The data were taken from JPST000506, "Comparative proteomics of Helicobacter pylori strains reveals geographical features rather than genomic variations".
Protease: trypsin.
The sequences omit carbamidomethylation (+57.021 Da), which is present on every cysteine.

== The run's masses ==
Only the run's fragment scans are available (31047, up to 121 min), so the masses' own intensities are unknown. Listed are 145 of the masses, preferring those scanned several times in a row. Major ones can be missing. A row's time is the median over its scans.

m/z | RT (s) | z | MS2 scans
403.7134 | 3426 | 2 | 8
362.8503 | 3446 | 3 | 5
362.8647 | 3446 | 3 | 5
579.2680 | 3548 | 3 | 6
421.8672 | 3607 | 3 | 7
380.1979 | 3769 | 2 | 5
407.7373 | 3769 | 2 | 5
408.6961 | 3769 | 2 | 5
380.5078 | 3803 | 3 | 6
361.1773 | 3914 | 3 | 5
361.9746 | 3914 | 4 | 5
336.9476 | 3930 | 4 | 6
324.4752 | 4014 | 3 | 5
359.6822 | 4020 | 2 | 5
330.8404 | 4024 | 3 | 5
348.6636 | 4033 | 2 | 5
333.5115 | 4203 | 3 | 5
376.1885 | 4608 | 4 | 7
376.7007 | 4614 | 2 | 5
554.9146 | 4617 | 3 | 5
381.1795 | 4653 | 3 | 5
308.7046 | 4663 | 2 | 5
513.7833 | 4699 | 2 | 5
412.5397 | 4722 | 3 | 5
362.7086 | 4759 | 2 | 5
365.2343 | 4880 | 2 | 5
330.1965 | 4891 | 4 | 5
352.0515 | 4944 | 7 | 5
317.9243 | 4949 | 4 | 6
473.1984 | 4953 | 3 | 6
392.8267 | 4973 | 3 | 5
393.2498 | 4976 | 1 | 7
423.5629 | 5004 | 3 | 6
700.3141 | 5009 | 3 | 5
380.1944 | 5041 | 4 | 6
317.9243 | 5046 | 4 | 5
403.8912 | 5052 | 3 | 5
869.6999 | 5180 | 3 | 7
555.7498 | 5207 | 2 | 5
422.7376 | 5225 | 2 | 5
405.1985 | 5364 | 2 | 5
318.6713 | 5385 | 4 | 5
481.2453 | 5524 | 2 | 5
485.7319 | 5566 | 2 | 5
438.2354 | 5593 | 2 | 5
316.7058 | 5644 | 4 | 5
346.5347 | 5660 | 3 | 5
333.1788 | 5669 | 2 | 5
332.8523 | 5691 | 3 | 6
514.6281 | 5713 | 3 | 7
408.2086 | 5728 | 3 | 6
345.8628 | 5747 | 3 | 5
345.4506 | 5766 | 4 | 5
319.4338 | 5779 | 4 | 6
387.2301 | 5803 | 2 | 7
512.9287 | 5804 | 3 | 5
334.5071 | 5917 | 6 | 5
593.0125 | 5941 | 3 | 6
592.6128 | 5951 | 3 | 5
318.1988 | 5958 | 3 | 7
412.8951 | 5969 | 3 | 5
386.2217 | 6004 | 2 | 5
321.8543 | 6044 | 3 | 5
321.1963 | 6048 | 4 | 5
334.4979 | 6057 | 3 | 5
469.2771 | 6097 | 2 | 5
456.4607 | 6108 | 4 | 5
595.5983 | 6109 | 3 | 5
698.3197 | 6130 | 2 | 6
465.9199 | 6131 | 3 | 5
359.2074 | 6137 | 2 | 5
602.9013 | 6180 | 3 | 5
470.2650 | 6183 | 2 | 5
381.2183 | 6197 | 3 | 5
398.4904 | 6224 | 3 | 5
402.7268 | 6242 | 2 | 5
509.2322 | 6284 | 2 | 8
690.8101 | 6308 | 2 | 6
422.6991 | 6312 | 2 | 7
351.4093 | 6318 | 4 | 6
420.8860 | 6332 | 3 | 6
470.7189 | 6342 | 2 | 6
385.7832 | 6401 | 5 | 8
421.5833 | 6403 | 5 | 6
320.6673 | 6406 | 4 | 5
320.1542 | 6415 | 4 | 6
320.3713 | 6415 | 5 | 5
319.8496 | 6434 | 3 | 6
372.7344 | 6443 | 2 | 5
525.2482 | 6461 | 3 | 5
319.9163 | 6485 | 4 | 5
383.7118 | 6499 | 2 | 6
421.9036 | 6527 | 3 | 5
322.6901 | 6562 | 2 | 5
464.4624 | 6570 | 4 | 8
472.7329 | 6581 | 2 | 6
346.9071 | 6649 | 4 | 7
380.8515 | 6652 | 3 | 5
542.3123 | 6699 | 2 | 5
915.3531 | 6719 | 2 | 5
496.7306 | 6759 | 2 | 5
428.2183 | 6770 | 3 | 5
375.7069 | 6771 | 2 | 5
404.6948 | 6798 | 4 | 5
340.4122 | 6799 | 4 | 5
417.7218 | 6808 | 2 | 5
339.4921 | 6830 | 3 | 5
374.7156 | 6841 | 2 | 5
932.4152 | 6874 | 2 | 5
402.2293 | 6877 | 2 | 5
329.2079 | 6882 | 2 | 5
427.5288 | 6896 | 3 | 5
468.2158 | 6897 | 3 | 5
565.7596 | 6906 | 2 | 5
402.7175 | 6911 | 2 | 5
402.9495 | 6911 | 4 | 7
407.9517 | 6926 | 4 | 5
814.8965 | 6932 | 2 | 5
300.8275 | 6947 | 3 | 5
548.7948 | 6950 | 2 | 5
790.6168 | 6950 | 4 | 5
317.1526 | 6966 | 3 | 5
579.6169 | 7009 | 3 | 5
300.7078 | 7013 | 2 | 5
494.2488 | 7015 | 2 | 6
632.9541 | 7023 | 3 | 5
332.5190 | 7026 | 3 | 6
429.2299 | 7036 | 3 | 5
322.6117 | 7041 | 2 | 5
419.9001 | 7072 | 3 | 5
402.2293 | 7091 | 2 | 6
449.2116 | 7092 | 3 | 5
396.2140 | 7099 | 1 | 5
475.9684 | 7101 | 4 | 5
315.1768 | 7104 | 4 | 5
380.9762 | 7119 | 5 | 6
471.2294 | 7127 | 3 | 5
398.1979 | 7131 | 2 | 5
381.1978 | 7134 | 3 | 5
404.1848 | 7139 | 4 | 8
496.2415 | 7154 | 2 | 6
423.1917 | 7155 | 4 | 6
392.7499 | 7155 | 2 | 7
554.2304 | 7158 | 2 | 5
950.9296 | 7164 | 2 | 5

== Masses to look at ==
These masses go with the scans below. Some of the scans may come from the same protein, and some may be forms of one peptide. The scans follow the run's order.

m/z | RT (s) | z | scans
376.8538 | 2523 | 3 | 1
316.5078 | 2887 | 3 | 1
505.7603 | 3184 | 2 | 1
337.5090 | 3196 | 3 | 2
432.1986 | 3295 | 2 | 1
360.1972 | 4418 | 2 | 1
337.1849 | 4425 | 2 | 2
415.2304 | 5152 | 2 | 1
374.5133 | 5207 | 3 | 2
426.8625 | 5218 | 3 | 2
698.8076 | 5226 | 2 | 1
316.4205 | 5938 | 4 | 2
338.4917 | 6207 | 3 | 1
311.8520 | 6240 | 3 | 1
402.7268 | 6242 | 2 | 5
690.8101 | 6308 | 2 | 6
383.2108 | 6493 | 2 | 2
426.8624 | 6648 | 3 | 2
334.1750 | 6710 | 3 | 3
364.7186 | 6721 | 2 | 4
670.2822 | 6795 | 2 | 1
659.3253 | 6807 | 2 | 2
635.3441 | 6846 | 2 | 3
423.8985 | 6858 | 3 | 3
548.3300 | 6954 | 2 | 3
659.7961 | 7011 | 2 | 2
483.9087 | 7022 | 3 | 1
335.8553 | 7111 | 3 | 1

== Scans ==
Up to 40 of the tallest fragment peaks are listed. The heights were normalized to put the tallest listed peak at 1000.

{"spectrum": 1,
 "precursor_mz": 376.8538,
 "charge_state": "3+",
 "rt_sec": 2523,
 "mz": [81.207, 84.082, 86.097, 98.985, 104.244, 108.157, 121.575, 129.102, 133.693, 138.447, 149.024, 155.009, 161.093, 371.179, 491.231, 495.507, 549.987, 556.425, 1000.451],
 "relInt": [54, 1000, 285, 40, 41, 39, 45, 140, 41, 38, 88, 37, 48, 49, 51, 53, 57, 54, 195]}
Peak annotations: y4 at 491.231 | y8 at 1000.451 | b2++ +KK at 129.102 | prec-NH3+++ at 371.179 | imm. K-NH3 at 84.082
Candidate: KKDEHCSPK, probability 90%
From: DUF1104 domain-containing protein (HPKE_08850, A0A7G1HTA1)

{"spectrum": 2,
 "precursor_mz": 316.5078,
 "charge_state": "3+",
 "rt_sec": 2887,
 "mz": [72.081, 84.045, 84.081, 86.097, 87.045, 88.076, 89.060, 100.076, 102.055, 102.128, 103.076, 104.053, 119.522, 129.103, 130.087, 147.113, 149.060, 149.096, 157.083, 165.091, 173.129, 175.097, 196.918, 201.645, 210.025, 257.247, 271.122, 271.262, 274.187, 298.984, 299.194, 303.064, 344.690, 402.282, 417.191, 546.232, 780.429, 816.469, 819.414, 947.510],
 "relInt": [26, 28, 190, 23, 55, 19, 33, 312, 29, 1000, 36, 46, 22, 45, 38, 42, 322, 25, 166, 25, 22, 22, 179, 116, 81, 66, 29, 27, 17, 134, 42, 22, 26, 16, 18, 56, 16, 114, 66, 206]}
Peak annotations: y1 +K at 147.113 | y3 +VR at 402.282 | y3++ at 201.645 | y6 +REE at 816.469 | b3 +MRE at 417.191 | b4 +E at 546.232 | y1-H2O at 129.103 | y1-NH3 at 130.087 | b2-NH3 at 271.122 | prec at 947.510 | imm. V at 72.081 | imm. E-H2O at 84.045 | imm. K-NH3 at 84.081 | imm. E at 102.055 | imm. M at 104.053
Candidate: MREEVRK, probability 90%
From: DUF1104 domain-containing protein (HPKE_08850, A0A7G1HTA1)

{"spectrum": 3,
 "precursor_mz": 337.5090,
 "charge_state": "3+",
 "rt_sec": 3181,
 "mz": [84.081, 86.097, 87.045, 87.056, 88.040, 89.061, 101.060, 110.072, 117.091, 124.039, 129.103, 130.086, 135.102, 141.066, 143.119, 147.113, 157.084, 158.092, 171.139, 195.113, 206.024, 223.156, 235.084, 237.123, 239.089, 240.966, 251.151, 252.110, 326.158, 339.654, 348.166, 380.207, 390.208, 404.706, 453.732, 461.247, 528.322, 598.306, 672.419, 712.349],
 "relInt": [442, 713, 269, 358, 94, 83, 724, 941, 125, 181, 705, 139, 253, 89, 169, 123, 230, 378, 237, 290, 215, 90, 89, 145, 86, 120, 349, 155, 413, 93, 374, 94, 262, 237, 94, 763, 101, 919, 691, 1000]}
Peak annotations: y3 +NTR at 390.208 | y4 +A at 461.247 | y5 +H at 598.306 | y6 +N at 712.349 | y6-NH3++ at 348.166 | y7-NH3++ at 404.706 | a1 at 87.056 | a2 at 158.092 | internal NH at 252.110 | imm. L/I at 86.097 | imm. H at 110.072
Candidate: NALNHANTR, probability 98%
From: Glucose-6-phosphate 1-dehydrogenase (zwf, Q9ZKB2)

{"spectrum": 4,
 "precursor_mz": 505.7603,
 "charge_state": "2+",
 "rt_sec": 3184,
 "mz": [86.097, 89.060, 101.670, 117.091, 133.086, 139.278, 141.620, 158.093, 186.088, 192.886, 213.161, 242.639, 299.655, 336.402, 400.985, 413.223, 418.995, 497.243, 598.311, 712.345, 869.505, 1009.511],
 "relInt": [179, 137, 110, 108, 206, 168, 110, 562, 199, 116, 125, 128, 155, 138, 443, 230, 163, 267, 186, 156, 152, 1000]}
Peak annotations: y5 at 598.311 | y5++ at 299.655 | y6 +N at 712.345 | y7++ +L at 413.223 | b2 +NA at 186.088 | a2 at 158.093 | prec-NH3++ at 497.243 | imm. L/I at 86.097
Candidate: NALNHANTR, probability 90%
From: Glucose-6-phosphate 1-dehydrogenase (zwf, Q9ZKB2)

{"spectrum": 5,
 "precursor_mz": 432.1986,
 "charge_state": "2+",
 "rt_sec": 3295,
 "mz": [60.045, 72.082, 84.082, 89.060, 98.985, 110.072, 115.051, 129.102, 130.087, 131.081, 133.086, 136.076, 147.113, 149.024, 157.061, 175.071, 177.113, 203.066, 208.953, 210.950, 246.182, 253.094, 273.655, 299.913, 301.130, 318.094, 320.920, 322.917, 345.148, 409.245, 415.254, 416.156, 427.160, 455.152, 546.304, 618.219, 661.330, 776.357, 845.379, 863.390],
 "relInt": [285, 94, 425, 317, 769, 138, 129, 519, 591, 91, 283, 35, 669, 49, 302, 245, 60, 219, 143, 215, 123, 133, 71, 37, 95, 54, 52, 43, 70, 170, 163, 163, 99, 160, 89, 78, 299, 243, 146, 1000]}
Peak annotations: y1 +K at 147.113 | y2 +V at 246.182 | y3 +Y at 409.245 | y4 +H at 546.304 | y4++ at 273.655 | y5 +D at 661.330 | y6 +D at 776.357 | b2 +SD at 203.066 | b3 +D at 318.094 | b4 +H at 455.152 | b5 +Y at 618.219 | y1-H2O at 129.102 | y1-NH3 at 130.087 | a1 at 60.045 | a2 at 175.071 | a4 at 427.160 | prec at 863.390 | internal DH at 253.094 | internal HY at 301.130 | internal DHY at 416.156 | imm. V at 72.082 | imm. K-NH3 at 84.082 | imm. H at 110.072 | imm. Y at 136.076
Candidate: SDDHYVK, probability 99%
From: a variant or close relative of Urease subunit alpha (ureA, P14916)

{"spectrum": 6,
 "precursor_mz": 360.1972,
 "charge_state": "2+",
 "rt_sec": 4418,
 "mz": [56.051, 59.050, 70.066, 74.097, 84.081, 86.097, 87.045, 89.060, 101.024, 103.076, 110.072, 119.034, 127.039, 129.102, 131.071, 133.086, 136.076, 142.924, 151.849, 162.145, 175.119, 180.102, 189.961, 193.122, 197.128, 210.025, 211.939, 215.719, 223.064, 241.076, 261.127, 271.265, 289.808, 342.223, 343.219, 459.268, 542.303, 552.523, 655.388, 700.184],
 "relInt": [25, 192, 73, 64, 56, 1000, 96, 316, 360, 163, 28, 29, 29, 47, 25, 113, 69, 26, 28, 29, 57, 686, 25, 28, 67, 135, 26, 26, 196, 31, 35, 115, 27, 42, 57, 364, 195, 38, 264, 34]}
Peak annotations: y1 +R at 175.119 | y5 at 459.268 | b2 +LM(+15.99) at 261.127 | y6-CH4SO at 542.303 | b2-CH4SO at 197.128 | imm. L/I at 86.097
Candidate: LM(+15.99)VAGGR, probability 70%
From: Biotin synthase (bioB, O25956), if the peptide is right

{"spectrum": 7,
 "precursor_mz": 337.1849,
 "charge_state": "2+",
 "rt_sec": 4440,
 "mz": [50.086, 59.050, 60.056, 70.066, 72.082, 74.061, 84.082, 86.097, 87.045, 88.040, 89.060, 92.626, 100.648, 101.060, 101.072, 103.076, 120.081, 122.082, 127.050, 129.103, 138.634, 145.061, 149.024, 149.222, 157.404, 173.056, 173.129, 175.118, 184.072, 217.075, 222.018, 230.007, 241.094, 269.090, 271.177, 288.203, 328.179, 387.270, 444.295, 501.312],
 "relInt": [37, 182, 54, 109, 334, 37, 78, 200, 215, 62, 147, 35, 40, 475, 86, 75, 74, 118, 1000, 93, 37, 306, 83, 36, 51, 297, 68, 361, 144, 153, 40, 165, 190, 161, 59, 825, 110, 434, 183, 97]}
Peak annotations: y1 +R at 175.118 | y2 +L at 288.203 | y3 +V at 387.270 | y4 +G at 444.295 | y5 +G at 501.312 | b2 +GD at 173.056 | y2-NH3 at 271.177 | b4-H2O at 269.090 | a2 at 145.061 | prec-H2O++ at 328.179 | imm. V at 72.082 | imm. L/I at 86.097 | imm. D at 88.040
Candidate: GDGGVLR, probability 98%
From: Fumarate reductase flavoprotein subunit (frdA, O06913)

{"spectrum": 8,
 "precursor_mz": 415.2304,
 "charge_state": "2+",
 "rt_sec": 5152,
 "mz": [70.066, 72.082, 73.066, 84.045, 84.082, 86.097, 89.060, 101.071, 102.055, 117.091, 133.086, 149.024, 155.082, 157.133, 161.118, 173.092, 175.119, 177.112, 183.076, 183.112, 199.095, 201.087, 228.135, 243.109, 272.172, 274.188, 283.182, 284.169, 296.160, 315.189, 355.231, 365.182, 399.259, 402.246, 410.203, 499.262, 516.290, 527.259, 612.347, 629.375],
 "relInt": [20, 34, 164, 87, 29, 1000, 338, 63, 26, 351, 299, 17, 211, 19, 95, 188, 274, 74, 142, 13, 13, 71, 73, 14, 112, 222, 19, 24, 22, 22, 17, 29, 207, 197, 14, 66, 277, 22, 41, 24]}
Peak annotations: y1 +R at 175.119 | y2 +V at 274.188 | y3 +Q at 402.246 | y4 +N at 516.290 | y5 +L at 629.375 | y5++ at 315.189 | b2 +EA at 201.087 | y4-NH3 at 499.262 | y5-NH3 at 612.347 | b2-H2O at 183.076 | b3-H2O at 296.160 | b4-H2O at 410.203 | a1 at 102.055 | a2 at 173.092 | internal LN at 228.135 | internal NQ at 243.109 | imm. V at 72.082 | imm. E-H2O at 84.045 | imm. L/I at 86.097 | imm. Q at 101.071
Candidate: EALNQVR, probability 99%
From: ATP-binding protein (C2R72_01065, A0A2T6VW15)

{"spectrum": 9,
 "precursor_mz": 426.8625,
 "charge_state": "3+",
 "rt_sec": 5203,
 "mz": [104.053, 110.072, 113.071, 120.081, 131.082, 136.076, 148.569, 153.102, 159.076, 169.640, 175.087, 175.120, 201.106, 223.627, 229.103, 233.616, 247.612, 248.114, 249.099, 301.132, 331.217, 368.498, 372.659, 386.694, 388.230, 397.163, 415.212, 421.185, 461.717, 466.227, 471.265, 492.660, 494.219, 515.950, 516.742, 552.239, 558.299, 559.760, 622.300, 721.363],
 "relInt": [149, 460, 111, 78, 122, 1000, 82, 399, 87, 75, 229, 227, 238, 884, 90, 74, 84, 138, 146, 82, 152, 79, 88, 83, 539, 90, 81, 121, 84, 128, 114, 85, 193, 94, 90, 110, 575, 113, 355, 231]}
Peak annotations: y1 +R at 175.120 | y4 +GGV at 388.230 | y6 +SM(+15.99) at 622.300 | y8++ +HY at 461.717 | b2 +PM at 229.103 | b4 +QH at 494.219 | b4++ at 247.612 | b6++ +YS at 372.659 | y5-CH4SO at 471.265 | y6-CH4SO at 558.299 | y7-CH4SO at 721.363 | y9-H2O++ at 516.742 | a2 at 201.106 | a4 at 466.227 | prec-NH3+++ at 421.185 | internal HY at 301.132 | internal MQH at 397.163 | imm. M at 104.053 | imm. H at 110.072 | imm. Y at 136.076
Candidate: PMQHYSM(+15.99)GGVR, probability 99%
From: Fumarate reductase flavoprotein subunit (frdA, O06913)

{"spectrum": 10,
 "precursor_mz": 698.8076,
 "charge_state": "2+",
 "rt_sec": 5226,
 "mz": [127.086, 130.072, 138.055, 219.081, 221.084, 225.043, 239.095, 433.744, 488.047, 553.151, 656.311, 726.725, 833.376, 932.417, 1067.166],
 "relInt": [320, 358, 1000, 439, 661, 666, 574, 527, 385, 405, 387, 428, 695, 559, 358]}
Peak annotations: y7 at 833.376 | y8 +V at 932.417 | b2 +AM(+15.99) at 219.081
Candidate: AM(+15.99)VM(+15.99)VNNEEEAK, probability 90%
From: Outer membrane protein (EC574_04840, A0A438ZIQ3)

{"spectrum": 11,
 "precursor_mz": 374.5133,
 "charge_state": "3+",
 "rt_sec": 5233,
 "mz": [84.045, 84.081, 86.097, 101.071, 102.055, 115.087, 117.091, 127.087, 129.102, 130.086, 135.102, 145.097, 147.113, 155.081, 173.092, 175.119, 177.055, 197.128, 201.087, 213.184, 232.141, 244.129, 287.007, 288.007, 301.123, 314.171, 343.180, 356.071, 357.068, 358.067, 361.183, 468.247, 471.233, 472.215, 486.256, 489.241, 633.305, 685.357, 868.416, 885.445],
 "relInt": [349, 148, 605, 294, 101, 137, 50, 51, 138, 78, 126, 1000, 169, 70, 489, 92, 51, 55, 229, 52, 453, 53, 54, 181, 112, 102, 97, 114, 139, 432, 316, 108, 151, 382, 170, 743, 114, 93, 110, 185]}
Peak annotations: y1 +R at 175.119 | y2 +G at 232.141 | y3 +E at 361.183 | y4 +Q at 489.241 | b2 +TA at 173.092 | b3 +A at 244.129 | b5 +EL at 486.256 | y4-H2O at 471.233 | y4-NH3 at 472.215 | y8-CH4SO at 885.445 | b2-H2O at 155.081 | b5-H2O at 468.247 | a2 at 145.097 | internal AE at 201.087 | internal AEL at 314.171 | imm. E-H2O at 84.045 | imm. L/I at 86.097 | imm. Q at 101.071 | imm. E at 102.055
Candidate: TAAELM(+15.99)QEGR, probability 99%
From: Urease subunit alpha (ureA, P14916)

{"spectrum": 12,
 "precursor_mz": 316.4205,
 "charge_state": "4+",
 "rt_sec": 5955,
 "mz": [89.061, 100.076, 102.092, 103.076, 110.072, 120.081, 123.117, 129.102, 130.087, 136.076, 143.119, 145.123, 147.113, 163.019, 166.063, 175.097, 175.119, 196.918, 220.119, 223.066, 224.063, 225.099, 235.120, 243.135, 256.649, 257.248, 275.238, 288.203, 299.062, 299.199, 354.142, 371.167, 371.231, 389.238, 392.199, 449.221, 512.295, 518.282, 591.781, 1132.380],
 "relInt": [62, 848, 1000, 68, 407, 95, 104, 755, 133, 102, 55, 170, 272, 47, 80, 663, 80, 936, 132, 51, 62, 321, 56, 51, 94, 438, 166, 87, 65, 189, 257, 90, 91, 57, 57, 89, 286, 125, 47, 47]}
Peak annotations: y1 +R at 175.119 | y2 +I at 288.203 | y4 +SH at 512.295 | y4++ at 256.649 | b2 +SH at 225.099 | b3 +E at 354.142 | imm. H at 110.072
Candidate: SHEIQGVSHIR, probability 50%; else SHELQGVSHIR, probability 50%
Leucine and isoleucine cannot be told apart here.
From: DUF262 domain-containing protein (F7218_07475, A0A7K1P1V9)

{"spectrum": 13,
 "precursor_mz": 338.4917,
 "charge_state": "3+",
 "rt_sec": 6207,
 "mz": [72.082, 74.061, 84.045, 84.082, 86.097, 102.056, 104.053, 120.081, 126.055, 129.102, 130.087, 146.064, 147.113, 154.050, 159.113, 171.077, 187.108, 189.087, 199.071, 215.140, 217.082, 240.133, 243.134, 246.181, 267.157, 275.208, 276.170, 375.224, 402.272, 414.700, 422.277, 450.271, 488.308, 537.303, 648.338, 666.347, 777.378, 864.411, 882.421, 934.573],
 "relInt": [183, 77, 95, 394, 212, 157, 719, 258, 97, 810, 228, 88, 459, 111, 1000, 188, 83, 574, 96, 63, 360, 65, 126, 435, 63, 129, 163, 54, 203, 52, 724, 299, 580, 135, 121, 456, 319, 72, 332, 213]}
Peak annotations: y1 +K at 147.113 | y1++ at 74.061 | y2 +K at 275.208 | y3 +F at 422.277 | y4 +D at 537.303 | y5 +E at 666.347 | y7 +SE at 882.421 | y1-H2O at 129.102 | y1-NH3 at 130.087 | y5-H2O at 648.338 | y6-H2O at 777.378 | y7-H2O at 864.411 | imm. E-H2O at 84.045 | imm. K-NH3 at 84.082 | imm. E at 102.056 | imm. M at 104.053 | imm. F at 120.081
Candidate: MSEEDFKK, probability 99%
From: DUF1104 domain-containing protein (HPKE_08850, A0A7G1HTA1)

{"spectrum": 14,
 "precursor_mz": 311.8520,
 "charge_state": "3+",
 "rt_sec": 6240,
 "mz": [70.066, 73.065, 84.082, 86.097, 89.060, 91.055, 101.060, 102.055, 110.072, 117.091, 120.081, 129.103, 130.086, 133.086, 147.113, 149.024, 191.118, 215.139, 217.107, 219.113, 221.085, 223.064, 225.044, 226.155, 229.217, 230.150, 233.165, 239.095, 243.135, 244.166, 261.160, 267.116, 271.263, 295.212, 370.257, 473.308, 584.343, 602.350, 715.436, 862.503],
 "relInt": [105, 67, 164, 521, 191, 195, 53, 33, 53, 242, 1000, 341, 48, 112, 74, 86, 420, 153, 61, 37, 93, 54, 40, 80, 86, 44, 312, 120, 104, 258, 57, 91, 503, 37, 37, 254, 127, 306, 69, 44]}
Peak annotations: y1 +K at 147.113 | y2 +P at 244.166 | y4 +TK at 473.308 | y5 +E at 602.350 | y6 +L at 715.436 | y7 +F at 862.503 | b2 +AF at 219.113 | y1-H2O at 129.103 | y1-NH3 at 130.086 | y2-H2O at 226.155 | y5-H2O at 584.343 | a2 at 191.118 | internal LE-CO at 215.139 | internal TK at 230.150 | internal FL-CO at 233.165 | internal LE at 243.135 | internal FL at 261.160 | imm. P at 70.066 | imm. K-NH3 at 84.082 | imm. L/I at 86.097 | imm. E at 102.055 | imm. F at 120.081
Candidate: AFLETKPK, probability 99%
From: Dihydrofolate synthase/folylpolyglutamate synthase (RGC53_03910, A0AAW8XCW2)

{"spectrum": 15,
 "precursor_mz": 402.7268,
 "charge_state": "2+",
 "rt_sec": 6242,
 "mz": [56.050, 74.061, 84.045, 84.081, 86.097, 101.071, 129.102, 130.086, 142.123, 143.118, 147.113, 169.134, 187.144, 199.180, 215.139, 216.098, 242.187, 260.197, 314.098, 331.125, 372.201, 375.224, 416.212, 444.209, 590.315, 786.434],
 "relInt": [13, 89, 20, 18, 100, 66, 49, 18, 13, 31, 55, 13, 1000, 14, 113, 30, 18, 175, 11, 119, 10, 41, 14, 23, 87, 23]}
Peak annotations: y1 +K at 147.113 | y2 +L at 260.197 | y3 +D at 375.224 | y5 +SQ at 590.315 | b2 +TL at 215.139 | y1-H2O at 129.102 | y1-NH3 at 130.086 | y2-H2O at 242.187 | a1 at 74.061 | a2 at 187.144 | internal SQ at 216.098 | internal SQD at 331.125 | internal LSQD at 444.209 | imm. Q-NH3 at 84.045 | imm. K-NH3 at 84.081 | imm. L/I at 86.097 | imm. Q at 101.071
Candidate: TLSQDLK, probability 95%
From: Outer membrane protein (EGW01_05820, A0A3N5CY94)

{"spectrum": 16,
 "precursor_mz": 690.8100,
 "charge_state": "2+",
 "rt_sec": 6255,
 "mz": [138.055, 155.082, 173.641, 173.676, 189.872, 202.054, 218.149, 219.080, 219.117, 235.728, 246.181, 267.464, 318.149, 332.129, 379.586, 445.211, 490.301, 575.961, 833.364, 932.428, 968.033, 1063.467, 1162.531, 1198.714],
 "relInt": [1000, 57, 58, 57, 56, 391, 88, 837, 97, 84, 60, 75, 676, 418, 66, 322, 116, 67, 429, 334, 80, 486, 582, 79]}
Compared with scan 10, the neutral mass is about 16.00 Da lighter. Shared peaks include that scan's b2, y7 and y8.
Peak annotations: y2 +AK at 218.149 | y7 at 833.364 | y8 +V at 932.428 | y9 +M at 1063.467 | y10 +V at 1162.531 | b2 +AM(+15.99) at 219.080 | b3 +V at 318.149 | b2-CH4SO at 155.082
Candidate: AM(+15.99)VMVNNEEEAK, probability 90%
From: Outer membrane protein (EC574_04840, A0A438ZIQ3)

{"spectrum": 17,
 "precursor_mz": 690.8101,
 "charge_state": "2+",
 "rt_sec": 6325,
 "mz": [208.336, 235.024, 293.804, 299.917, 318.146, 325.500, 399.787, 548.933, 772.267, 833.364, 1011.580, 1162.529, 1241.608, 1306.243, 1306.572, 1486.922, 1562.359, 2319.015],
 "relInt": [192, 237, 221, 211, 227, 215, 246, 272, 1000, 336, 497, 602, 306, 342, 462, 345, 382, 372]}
The same precursor as scan 16. Recurring here: scan 16's b3, y7 and y10.
Peak annotations: y7 at 833.364 | y10 +VMV at 1162.529 | b3 +AM(+15.99)V at 318.146
Candidate: AM(+15.99)VMVNNEEEAK, probability 90%
From: Outer membrane protein (EC574_04840, A0A438ZIQ3)

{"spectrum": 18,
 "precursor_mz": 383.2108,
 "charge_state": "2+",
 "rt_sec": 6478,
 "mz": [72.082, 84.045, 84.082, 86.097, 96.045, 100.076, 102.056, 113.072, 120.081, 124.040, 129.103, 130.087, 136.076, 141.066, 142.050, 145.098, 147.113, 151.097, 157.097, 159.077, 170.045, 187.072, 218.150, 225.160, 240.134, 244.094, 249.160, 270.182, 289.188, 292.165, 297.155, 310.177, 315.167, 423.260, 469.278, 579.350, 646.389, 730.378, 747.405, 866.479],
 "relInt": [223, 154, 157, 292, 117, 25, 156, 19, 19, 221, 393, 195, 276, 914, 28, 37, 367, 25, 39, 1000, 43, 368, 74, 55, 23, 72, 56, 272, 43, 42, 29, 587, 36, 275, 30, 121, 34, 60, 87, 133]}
Peak annotations: y1 +K at 147.113 | y2 +Y at 310.177 | y3 +L at 423.260 | y5 +GV at 579.350 | b2 +GE at 187.072 | b3 +G at 244.094 | y1-H2O at 129.103 | y1-NH3 at 130.087 | y2-H2O at 292.165 | a2 at 159.077 | internal GV at 157.097 | internal GVL at 270.182 | imm. V at 72.082 | imm. E-H2O at 84.045 | imm. K-NH3 at 84.082 | imm. L/I at 86.097 | imm. E at 102.056 | imm. Y at 136.076
Candidate: GEGVLYK, probability 98%
From: UPF0174 protein HP_1588 (HP_1588, O26107) (or a close relative)

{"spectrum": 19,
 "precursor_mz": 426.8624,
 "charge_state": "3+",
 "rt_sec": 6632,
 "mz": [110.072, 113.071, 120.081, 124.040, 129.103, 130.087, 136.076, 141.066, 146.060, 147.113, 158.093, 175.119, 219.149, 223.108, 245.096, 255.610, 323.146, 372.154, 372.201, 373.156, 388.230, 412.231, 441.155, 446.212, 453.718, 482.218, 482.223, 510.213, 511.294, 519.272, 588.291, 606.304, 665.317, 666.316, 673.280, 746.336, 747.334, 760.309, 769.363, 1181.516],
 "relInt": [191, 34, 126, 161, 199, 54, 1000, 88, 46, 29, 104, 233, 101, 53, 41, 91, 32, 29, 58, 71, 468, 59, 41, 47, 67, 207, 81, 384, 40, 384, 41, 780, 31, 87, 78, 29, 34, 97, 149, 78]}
Peak annotations: y1 +R at 175.119 | y4 +GGV at 388.230 | y5 +M at 519.272 | y6 +S at 606.304 | y7 +Y at 769.363 | y8++ +H at 453.718 | y10 +M(+15.99)Q at 1181.516 | b2 +PM(+15.99) at 245.096 | b3 +Q at 373.156 | b4 +H at 510.213 | b4++ at 255.610 | b5 +Y at 673.280 | b6 +S at 760.309 | y1-NH3 at 158.093 | y6-H2O at 588.291 | b4-CH4SO at 446.212 | a4 at 482.218 | imm. H at 110.072 | imm. Y at 136.076
Candidate: PM(+15.99)QHYSMGGVR, probability 99%
From: Fumarate reductase flavoprotein subunit (frdA, O06913)

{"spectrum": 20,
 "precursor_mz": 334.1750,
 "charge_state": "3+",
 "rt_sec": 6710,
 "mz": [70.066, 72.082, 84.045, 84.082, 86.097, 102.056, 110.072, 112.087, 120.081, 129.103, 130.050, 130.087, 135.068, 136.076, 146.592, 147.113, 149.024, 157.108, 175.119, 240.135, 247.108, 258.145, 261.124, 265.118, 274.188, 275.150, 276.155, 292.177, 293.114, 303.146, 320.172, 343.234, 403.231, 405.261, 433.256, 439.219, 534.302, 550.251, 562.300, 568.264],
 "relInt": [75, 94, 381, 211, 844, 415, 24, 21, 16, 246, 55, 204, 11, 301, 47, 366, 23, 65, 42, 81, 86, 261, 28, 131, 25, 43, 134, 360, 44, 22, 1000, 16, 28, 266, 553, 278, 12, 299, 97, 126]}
Peak annotations: y1 +K at 147.113 | y2 +E at 276.155 | y3 +Y at 439.219 | y4 +E at 568.264 | b2 +RY at 320.172 | b3 +L at 433.256 | b4 +E at 562.300 | y1-H2O at 129.103 | y1-NH3 at 130.087 | y2-H2O at 258.145 | y4-H2O at 550.251 | b2-NH3 at 303.146 | a2 at 292.177 | a3 at 405.261 | a4 at 534.302 | internal EY-CO at 265.118 | internal EY at 293.114 | imm. E-H2O at 84.045 | imm. K-NH3 at 84.082 | imm. L/I at 86.097 | imm. E at 102.056 | imm. R-NH3 at 112.087 | imm. Y at 136.076
Candidate: RYLEYEK, probability 99%
From: Ribonucleoside-diphosphate reductase subunit alpha (nrdA, Q9ZLF9)

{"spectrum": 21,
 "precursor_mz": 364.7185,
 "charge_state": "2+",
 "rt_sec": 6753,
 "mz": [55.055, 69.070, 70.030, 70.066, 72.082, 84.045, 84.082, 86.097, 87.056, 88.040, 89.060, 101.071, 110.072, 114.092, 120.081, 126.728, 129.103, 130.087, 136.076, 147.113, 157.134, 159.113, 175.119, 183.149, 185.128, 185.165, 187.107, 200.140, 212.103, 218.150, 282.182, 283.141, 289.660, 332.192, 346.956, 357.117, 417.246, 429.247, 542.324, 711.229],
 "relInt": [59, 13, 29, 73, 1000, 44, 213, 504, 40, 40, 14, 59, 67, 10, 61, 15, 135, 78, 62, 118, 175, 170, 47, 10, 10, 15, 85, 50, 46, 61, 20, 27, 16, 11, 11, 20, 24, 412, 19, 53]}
Peak annotations: y1 +K at 147.113 | y2 +A at 218.150 | y3 +N at 332.192 | y4 +P at 429.247 | y5 +L at 542.324 | b2 +VS at 187.107 | y1-H2O at 129.103 | y1-NH3 at 130.087 | y2-H2O at 200.140 | b3-H2O at 282.182 | a2 at 159.113 | internal PN at 212.103 | internal PNA at 283.141 | imm. P at 70.066 | imm. V at 72.082 | imm. K-NH3 at 84.082 | imm. L/I at 86.097 | imm. N at 87.056
Candidate: VSLPNAK, probability 99%
From: Biopolymer transport protein ExbD (exbD, O25898)

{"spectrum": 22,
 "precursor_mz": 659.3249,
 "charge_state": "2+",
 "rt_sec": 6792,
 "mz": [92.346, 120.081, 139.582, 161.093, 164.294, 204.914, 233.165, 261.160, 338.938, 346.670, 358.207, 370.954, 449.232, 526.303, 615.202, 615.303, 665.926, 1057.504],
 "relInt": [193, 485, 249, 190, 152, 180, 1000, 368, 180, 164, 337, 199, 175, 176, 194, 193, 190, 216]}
Peak annotations: y3 +PNK at 358.207 | y5 +QE at 615.303 | b2 +FL at 261.160 | b9 at 1057.504 | a2 at 233.165 | imm. F at 120.081
Candidate: FLAQNEQEPNK, probability 50%
From: a variant or close relative of Ribonucleoside-diphosphate reductase subunit alpha (nrdA, Q9ZLF9), if the peptide is right

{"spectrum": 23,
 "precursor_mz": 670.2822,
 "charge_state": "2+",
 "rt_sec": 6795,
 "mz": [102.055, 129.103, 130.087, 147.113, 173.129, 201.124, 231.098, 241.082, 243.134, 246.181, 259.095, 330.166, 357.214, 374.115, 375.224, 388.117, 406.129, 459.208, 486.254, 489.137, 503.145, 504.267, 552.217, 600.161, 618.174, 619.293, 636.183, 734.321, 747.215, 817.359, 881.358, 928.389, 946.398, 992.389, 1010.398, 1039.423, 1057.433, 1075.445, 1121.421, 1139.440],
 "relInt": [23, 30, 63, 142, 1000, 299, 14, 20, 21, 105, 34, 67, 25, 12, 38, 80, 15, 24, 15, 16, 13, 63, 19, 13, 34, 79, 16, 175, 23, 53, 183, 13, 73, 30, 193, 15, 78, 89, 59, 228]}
Peak annotations: y1 +K at 147.113 | y2 +V at 246.181 | y3 +E at 375.224 | y4 +E at 504.267 | y5 +D at 619.293 | y6 +D at 734.321 | y7 +M(+15.99) at 881.358 | y8 +E at 1010.398 | y9 +E at 1139.440 | b2 +SL at 201.124 | b3 +E at 330.166 | b4 +E at 459.208 | y1-H2O at 129.103 | y1-NH3 at 130.087 | y3-H2O at 357.214 | y4-H2O at 486.254 | y7-CH4SO at 817.359 | y8-CH4SO at 946.398 | y8-H2O at 992.389 | y9-CH4SO at 1075.445 | y9-H2O at 1121.421 | a2 at 173.129 | internal EE-CO at 231.098 | internal EE-H2O at 241.082 | internal LE at 243.134 | internal EE at 259.095 | internal EEM(+15.99)-H2O at 388.117 | internal EEM(+15.99) at 406.129 | imm. E at 102.055
Candidate: SLEEM(+15.99)DDEEVK, probability 99%
From: UPF0174 protein HP_1588 (HP_1588, O26107) (or a close relative)

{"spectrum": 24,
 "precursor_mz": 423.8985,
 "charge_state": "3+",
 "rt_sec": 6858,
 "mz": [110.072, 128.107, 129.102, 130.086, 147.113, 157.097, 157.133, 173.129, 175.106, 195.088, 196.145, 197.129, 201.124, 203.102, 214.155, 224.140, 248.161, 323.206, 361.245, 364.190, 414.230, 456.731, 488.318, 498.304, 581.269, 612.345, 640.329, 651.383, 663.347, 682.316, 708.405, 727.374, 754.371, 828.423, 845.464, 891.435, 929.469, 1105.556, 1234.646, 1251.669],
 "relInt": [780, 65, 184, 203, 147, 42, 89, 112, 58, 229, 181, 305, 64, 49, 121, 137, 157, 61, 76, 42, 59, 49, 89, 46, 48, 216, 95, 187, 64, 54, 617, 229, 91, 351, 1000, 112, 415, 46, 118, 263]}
Peak annotations: y1 +K at 147.113 | y2 +T at 248.161 | y3 +I at 361.245 | y4 +H at 498.304 | y5 +N at 612.345 | y6 +D at 727.374 | y6++ at 364.190 | y7 +T at 828.423 | y8 +T at 929.469 | y1-H2O at 129.102 | y1-NH3 at 130.086 | b2-H2O at 224.140 | b3-H2O at 323.206 | b6-H2O at 640.329 | b7-H2O at 754.371 | b8-H2O at 891.435 | b10-H2O at 1105.556 | a2 at 214.155 | internal VT-CO at 173.129 | internal TT-CO at 175.106 | internal VT at 201.124 | internal TT at 203.102 | imm. H at 110.072
Candidate: QLVTTDNHITK, probability 99%
From: a variant or close relative of Ribonucleoside-diphosphate reductase subunit alpha (nrdA, Q9ZLF9)

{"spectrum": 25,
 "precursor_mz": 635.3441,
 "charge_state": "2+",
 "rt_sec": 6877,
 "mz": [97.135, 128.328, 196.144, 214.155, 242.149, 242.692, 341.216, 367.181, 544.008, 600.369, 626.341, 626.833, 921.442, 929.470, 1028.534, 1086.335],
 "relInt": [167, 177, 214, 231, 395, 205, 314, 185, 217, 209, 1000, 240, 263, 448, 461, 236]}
Peak annotations: y8 at 929.470 | y9 +V at 1028.534 | b2 +QL at 242.149 | b3 +V at 341.216 | a2 at 214.155 | prec-H2O++ at 626.341 | prec-NH3++ at 626.833
Candidate: QLVTTDNHITK, probability 60%
From: a variant or close relative of Ribonucleoside-diphosphate reductase subunit alpha (nrdA, Q9ZLF9), if the peptide is right

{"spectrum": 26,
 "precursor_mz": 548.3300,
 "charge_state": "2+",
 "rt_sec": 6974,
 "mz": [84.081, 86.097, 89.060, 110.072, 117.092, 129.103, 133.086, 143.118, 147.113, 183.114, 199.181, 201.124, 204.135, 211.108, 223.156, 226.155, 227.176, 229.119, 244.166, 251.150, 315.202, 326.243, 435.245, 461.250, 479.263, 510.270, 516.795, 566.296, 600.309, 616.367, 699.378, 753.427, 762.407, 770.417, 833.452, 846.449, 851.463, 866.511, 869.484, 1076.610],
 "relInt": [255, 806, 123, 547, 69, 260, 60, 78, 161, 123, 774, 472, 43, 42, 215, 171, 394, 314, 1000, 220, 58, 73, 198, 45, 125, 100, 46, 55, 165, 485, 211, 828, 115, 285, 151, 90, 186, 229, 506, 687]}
Peak annotations: y1 +K at 147.113 | y6 at 600.309 | y7 +V at 699.378 | y8 +A at 770.417 | y9 +V at 869.484 | y9++ at 435.245 | b2 +LI at 227.176 | b3 +V at 326.243 | y1-H2O at 129.103 | y2-NH3 at 201.124 | a2 at 199.181 | imm. K-NH3 at 84.081 | imm. L/I at 86.097 | imm. H at 110.072
Candidate: LIVAVAHSSAK, probability 99%
From: Phosphopantetheine adenylyltransferase (coaD, A0AAE7DT66)
Further peaks fit a co-eluting peptide: EVIHSTLAPK, 2+, precursor 547.81. Ions: b2 at 229.119 | y2 at 244.166 | y3 at 315.202 | b4 at 479.263 | b5 at 566.296 | y6 at 616.367 | y7 at 753.427 | b8 at 851.463 | y8 at 866.511

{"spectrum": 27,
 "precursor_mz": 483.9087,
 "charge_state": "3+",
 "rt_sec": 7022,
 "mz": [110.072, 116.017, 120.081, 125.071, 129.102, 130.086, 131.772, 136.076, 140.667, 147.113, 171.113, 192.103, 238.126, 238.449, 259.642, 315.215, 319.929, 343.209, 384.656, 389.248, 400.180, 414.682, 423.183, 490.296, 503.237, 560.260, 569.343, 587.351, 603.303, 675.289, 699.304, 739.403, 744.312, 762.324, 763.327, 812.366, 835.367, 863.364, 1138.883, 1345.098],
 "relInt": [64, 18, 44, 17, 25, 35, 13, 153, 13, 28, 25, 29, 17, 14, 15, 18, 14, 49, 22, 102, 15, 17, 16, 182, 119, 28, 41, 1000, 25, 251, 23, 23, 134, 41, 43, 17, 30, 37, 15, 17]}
Peak annotations: y3 +LTR at 389.248 | y4 +T at 490.296 | y5 +P at 587.351 | b3 +RSV at 343.209 | b4 +C at 503.237 | b5 +G at 560.260 | b6 +D at 675.289 | b7 +S at 762.324 | b8 +T at 863.364 | y5-H2O at 569.343 | b7-H2O at 744.312 | b8-H2O++ at 423.183 | a3 at 315.215 | a8 at 835.367
Candidate: RSVCGDSTPTLTR, probability 99%
From: a variant or close relative of DUF262 domain-containing protein (F7218_07475, A0A7K1P1V9)

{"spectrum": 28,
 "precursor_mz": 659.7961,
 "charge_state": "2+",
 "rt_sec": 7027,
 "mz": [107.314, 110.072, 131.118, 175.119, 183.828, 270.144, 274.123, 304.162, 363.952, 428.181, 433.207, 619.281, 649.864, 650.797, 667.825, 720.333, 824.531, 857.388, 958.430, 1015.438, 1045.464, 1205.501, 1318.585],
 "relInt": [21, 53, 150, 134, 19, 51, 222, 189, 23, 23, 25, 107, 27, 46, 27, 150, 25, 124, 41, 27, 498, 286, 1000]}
Peak annotations: y1 +R at 175.119 | y2 +E at 304.162 | y3 +E at 433.207 | y4 +W at 619.281 | y5 +T at 720.333 | y6 +H at 857.388 | y7 +T at 958.430 | y8 +S at 1045.464 | y9 +C at 1205.501 | b2 +IC at 274.123 | b8 at 1015.438 | prec-H2O++ at 650.797 | prec at 1318.585 | imm. H at 110.072
Candidate: ICSTHTWEER, probability 99%
From: Biotin synthase (bioB, O25956)

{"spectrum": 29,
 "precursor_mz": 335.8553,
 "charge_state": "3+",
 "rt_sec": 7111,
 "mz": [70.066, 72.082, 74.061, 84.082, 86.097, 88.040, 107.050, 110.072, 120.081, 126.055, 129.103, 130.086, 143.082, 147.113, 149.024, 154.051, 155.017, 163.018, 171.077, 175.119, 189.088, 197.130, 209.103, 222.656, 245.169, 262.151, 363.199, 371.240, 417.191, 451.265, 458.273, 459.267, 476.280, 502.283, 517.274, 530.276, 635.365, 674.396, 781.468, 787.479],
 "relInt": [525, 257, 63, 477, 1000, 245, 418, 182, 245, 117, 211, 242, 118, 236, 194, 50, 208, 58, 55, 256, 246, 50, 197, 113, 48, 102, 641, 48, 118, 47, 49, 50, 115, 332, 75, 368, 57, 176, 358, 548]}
Peak annotations: y1 +R at 175.119 | y2 +S at 262.151 | y3 +T at 363.199 | y4 +L at 476.280 | b3 +MRE at 417.191 | b3++ at 209.103 | b4 +I at 530.276 | y4-H2O at 458.273 | a4 at 502.283 | imm. T at 74.061 | imm. L/I at 86.097
Candidate: MREILTSR, probability 99%
From: 2-amino-4-hydroxy-6-hydroxymethyldihydropteridine pyrophosphokinase (folK, O25680)

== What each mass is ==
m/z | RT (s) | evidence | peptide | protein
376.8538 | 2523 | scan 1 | KKDEHCSPK | DUF1104 domain-containing protein (A0A7G1HTA1)
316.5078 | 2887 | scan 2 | MREEVRK | DUF1104 domain-containing protein (A0A7G1HTA1)
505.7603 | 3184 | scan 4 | NALNHANTR | zwf
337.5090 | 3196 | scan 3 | NALNHANTR | zwf
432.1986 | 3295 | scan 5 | SDDHYVK | a variant or close relative of ureA
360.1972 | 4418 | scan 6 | LM(+15.99)VAGGR (uncertain) | bioB, if the peptide is right
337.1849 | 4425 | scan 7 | GDGGVLR | frdA
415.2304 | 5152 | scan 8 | EALNQVR | ATP-binding protein (A0A2T6VW15)
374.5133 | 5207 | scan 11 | TAAELM(+15.99)QEGR | ureA
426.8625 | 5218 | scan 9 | PMQHYSM(+15.99)GGVR | frdA
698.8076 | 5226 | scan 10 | AM(+15.99)VM(+15.99)VNNEEEAK | Outer membrane protein (A0A438ZIQ3)
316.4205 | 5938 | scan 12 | SHEIQGVSHIR (I or L uncertain) | DUF262 domain-containing protein (A0A7K1P1V9)
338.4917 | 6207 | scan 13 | MSEEDFKK | DUF1104 domain-containing protein (A0A7G1HTA1)
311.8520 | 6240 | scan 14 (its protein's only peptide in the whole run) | AFLETKPK | Dihydrofolate synthase/folylpolyglutamate synthase (A0AAW8XCW2) (rests on one peptide)
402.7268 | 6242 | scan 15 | TLSQDLK | Outer membrane protein (A0A3N5CY94)
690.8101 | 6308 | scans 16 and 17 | AM(+15.99)VMVNNEEEAK | Outer membrane protein (A0A438ZIQ3)
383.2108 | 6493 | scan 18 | GEGVLYK | HP_1588 (or a close relative)
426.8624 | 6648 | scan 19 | PM(+15.99)QHYSMGGVR | frdA
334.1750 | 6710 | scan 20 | RYLEYEK | nrdA
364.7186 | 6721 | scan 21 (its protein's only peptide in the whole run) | VSLPNAK | exbD (rests on one peptide)
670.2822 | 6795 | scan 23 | SLEEM(+15.99)DDEEVK | HP_1588 (or a close relative)
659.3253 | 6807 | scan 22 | FLAQNEQEPNK (only a guess) | a variant or close relative of nrdA, if the peptide is right
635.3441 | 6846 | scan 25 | QLVTTDNHITK (uncertain) | a variant or close relative of nrdA, if the peptide is right
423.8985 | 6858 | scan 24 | QLVTTDNHITK | a variant or close relative of nrdA
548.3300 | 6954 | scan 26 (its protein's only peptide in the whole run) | LIVAVAHSSAK | coaD (rests on one peptide)
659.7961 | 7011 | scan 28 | ICSTHTWEER | bioB
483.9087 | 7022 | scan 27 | RSVCGDSTPTLTR | a variant or close relative of DUF262 domain-containing protein (A0A7K1P1V9)
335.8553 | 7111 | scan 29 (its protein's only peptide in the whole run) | MREILTSR | folK (rests on one peptide)

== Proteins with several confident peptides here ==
- Scans 1, 2 and 13: 3 peptides of DUF1104 domain-containing protein (HPKE_08850, A0A7G1HTA1). These scans cover residues 80-94 and 132-140 of its 140 residues.
- Scans 5 and 11: 2 peptides of Urease subunit alpha (ureA, P14916) or of its close relatives.
- Scans 7, 9 and 19: 2 peptides of Fumarate reductase flavoprotein subunit (frdA, O06913). These scans cover residues 274-280 and 393-403 of its 714 residues.
- Scans 12 and 27: 2 peptides of DUF262 domain-containing protein (F7218_07475, A0A7K1P1V9) or of its close relatives.
- Scans 18 and 23: 2 peptides of UPF0174 protein HP_1588 (HP_1588, O26107). These scans cover residues 79-85 and 120-130 of its 253 residues. Each could also come from a close relative.
- Scans 20 and 24: 2 peptides of Ribonucleoside-diphosphate reductase subunit alpha (nrdA, Q9ZLF9) or of its close relatives. Scans 22 and 25 may belong here too.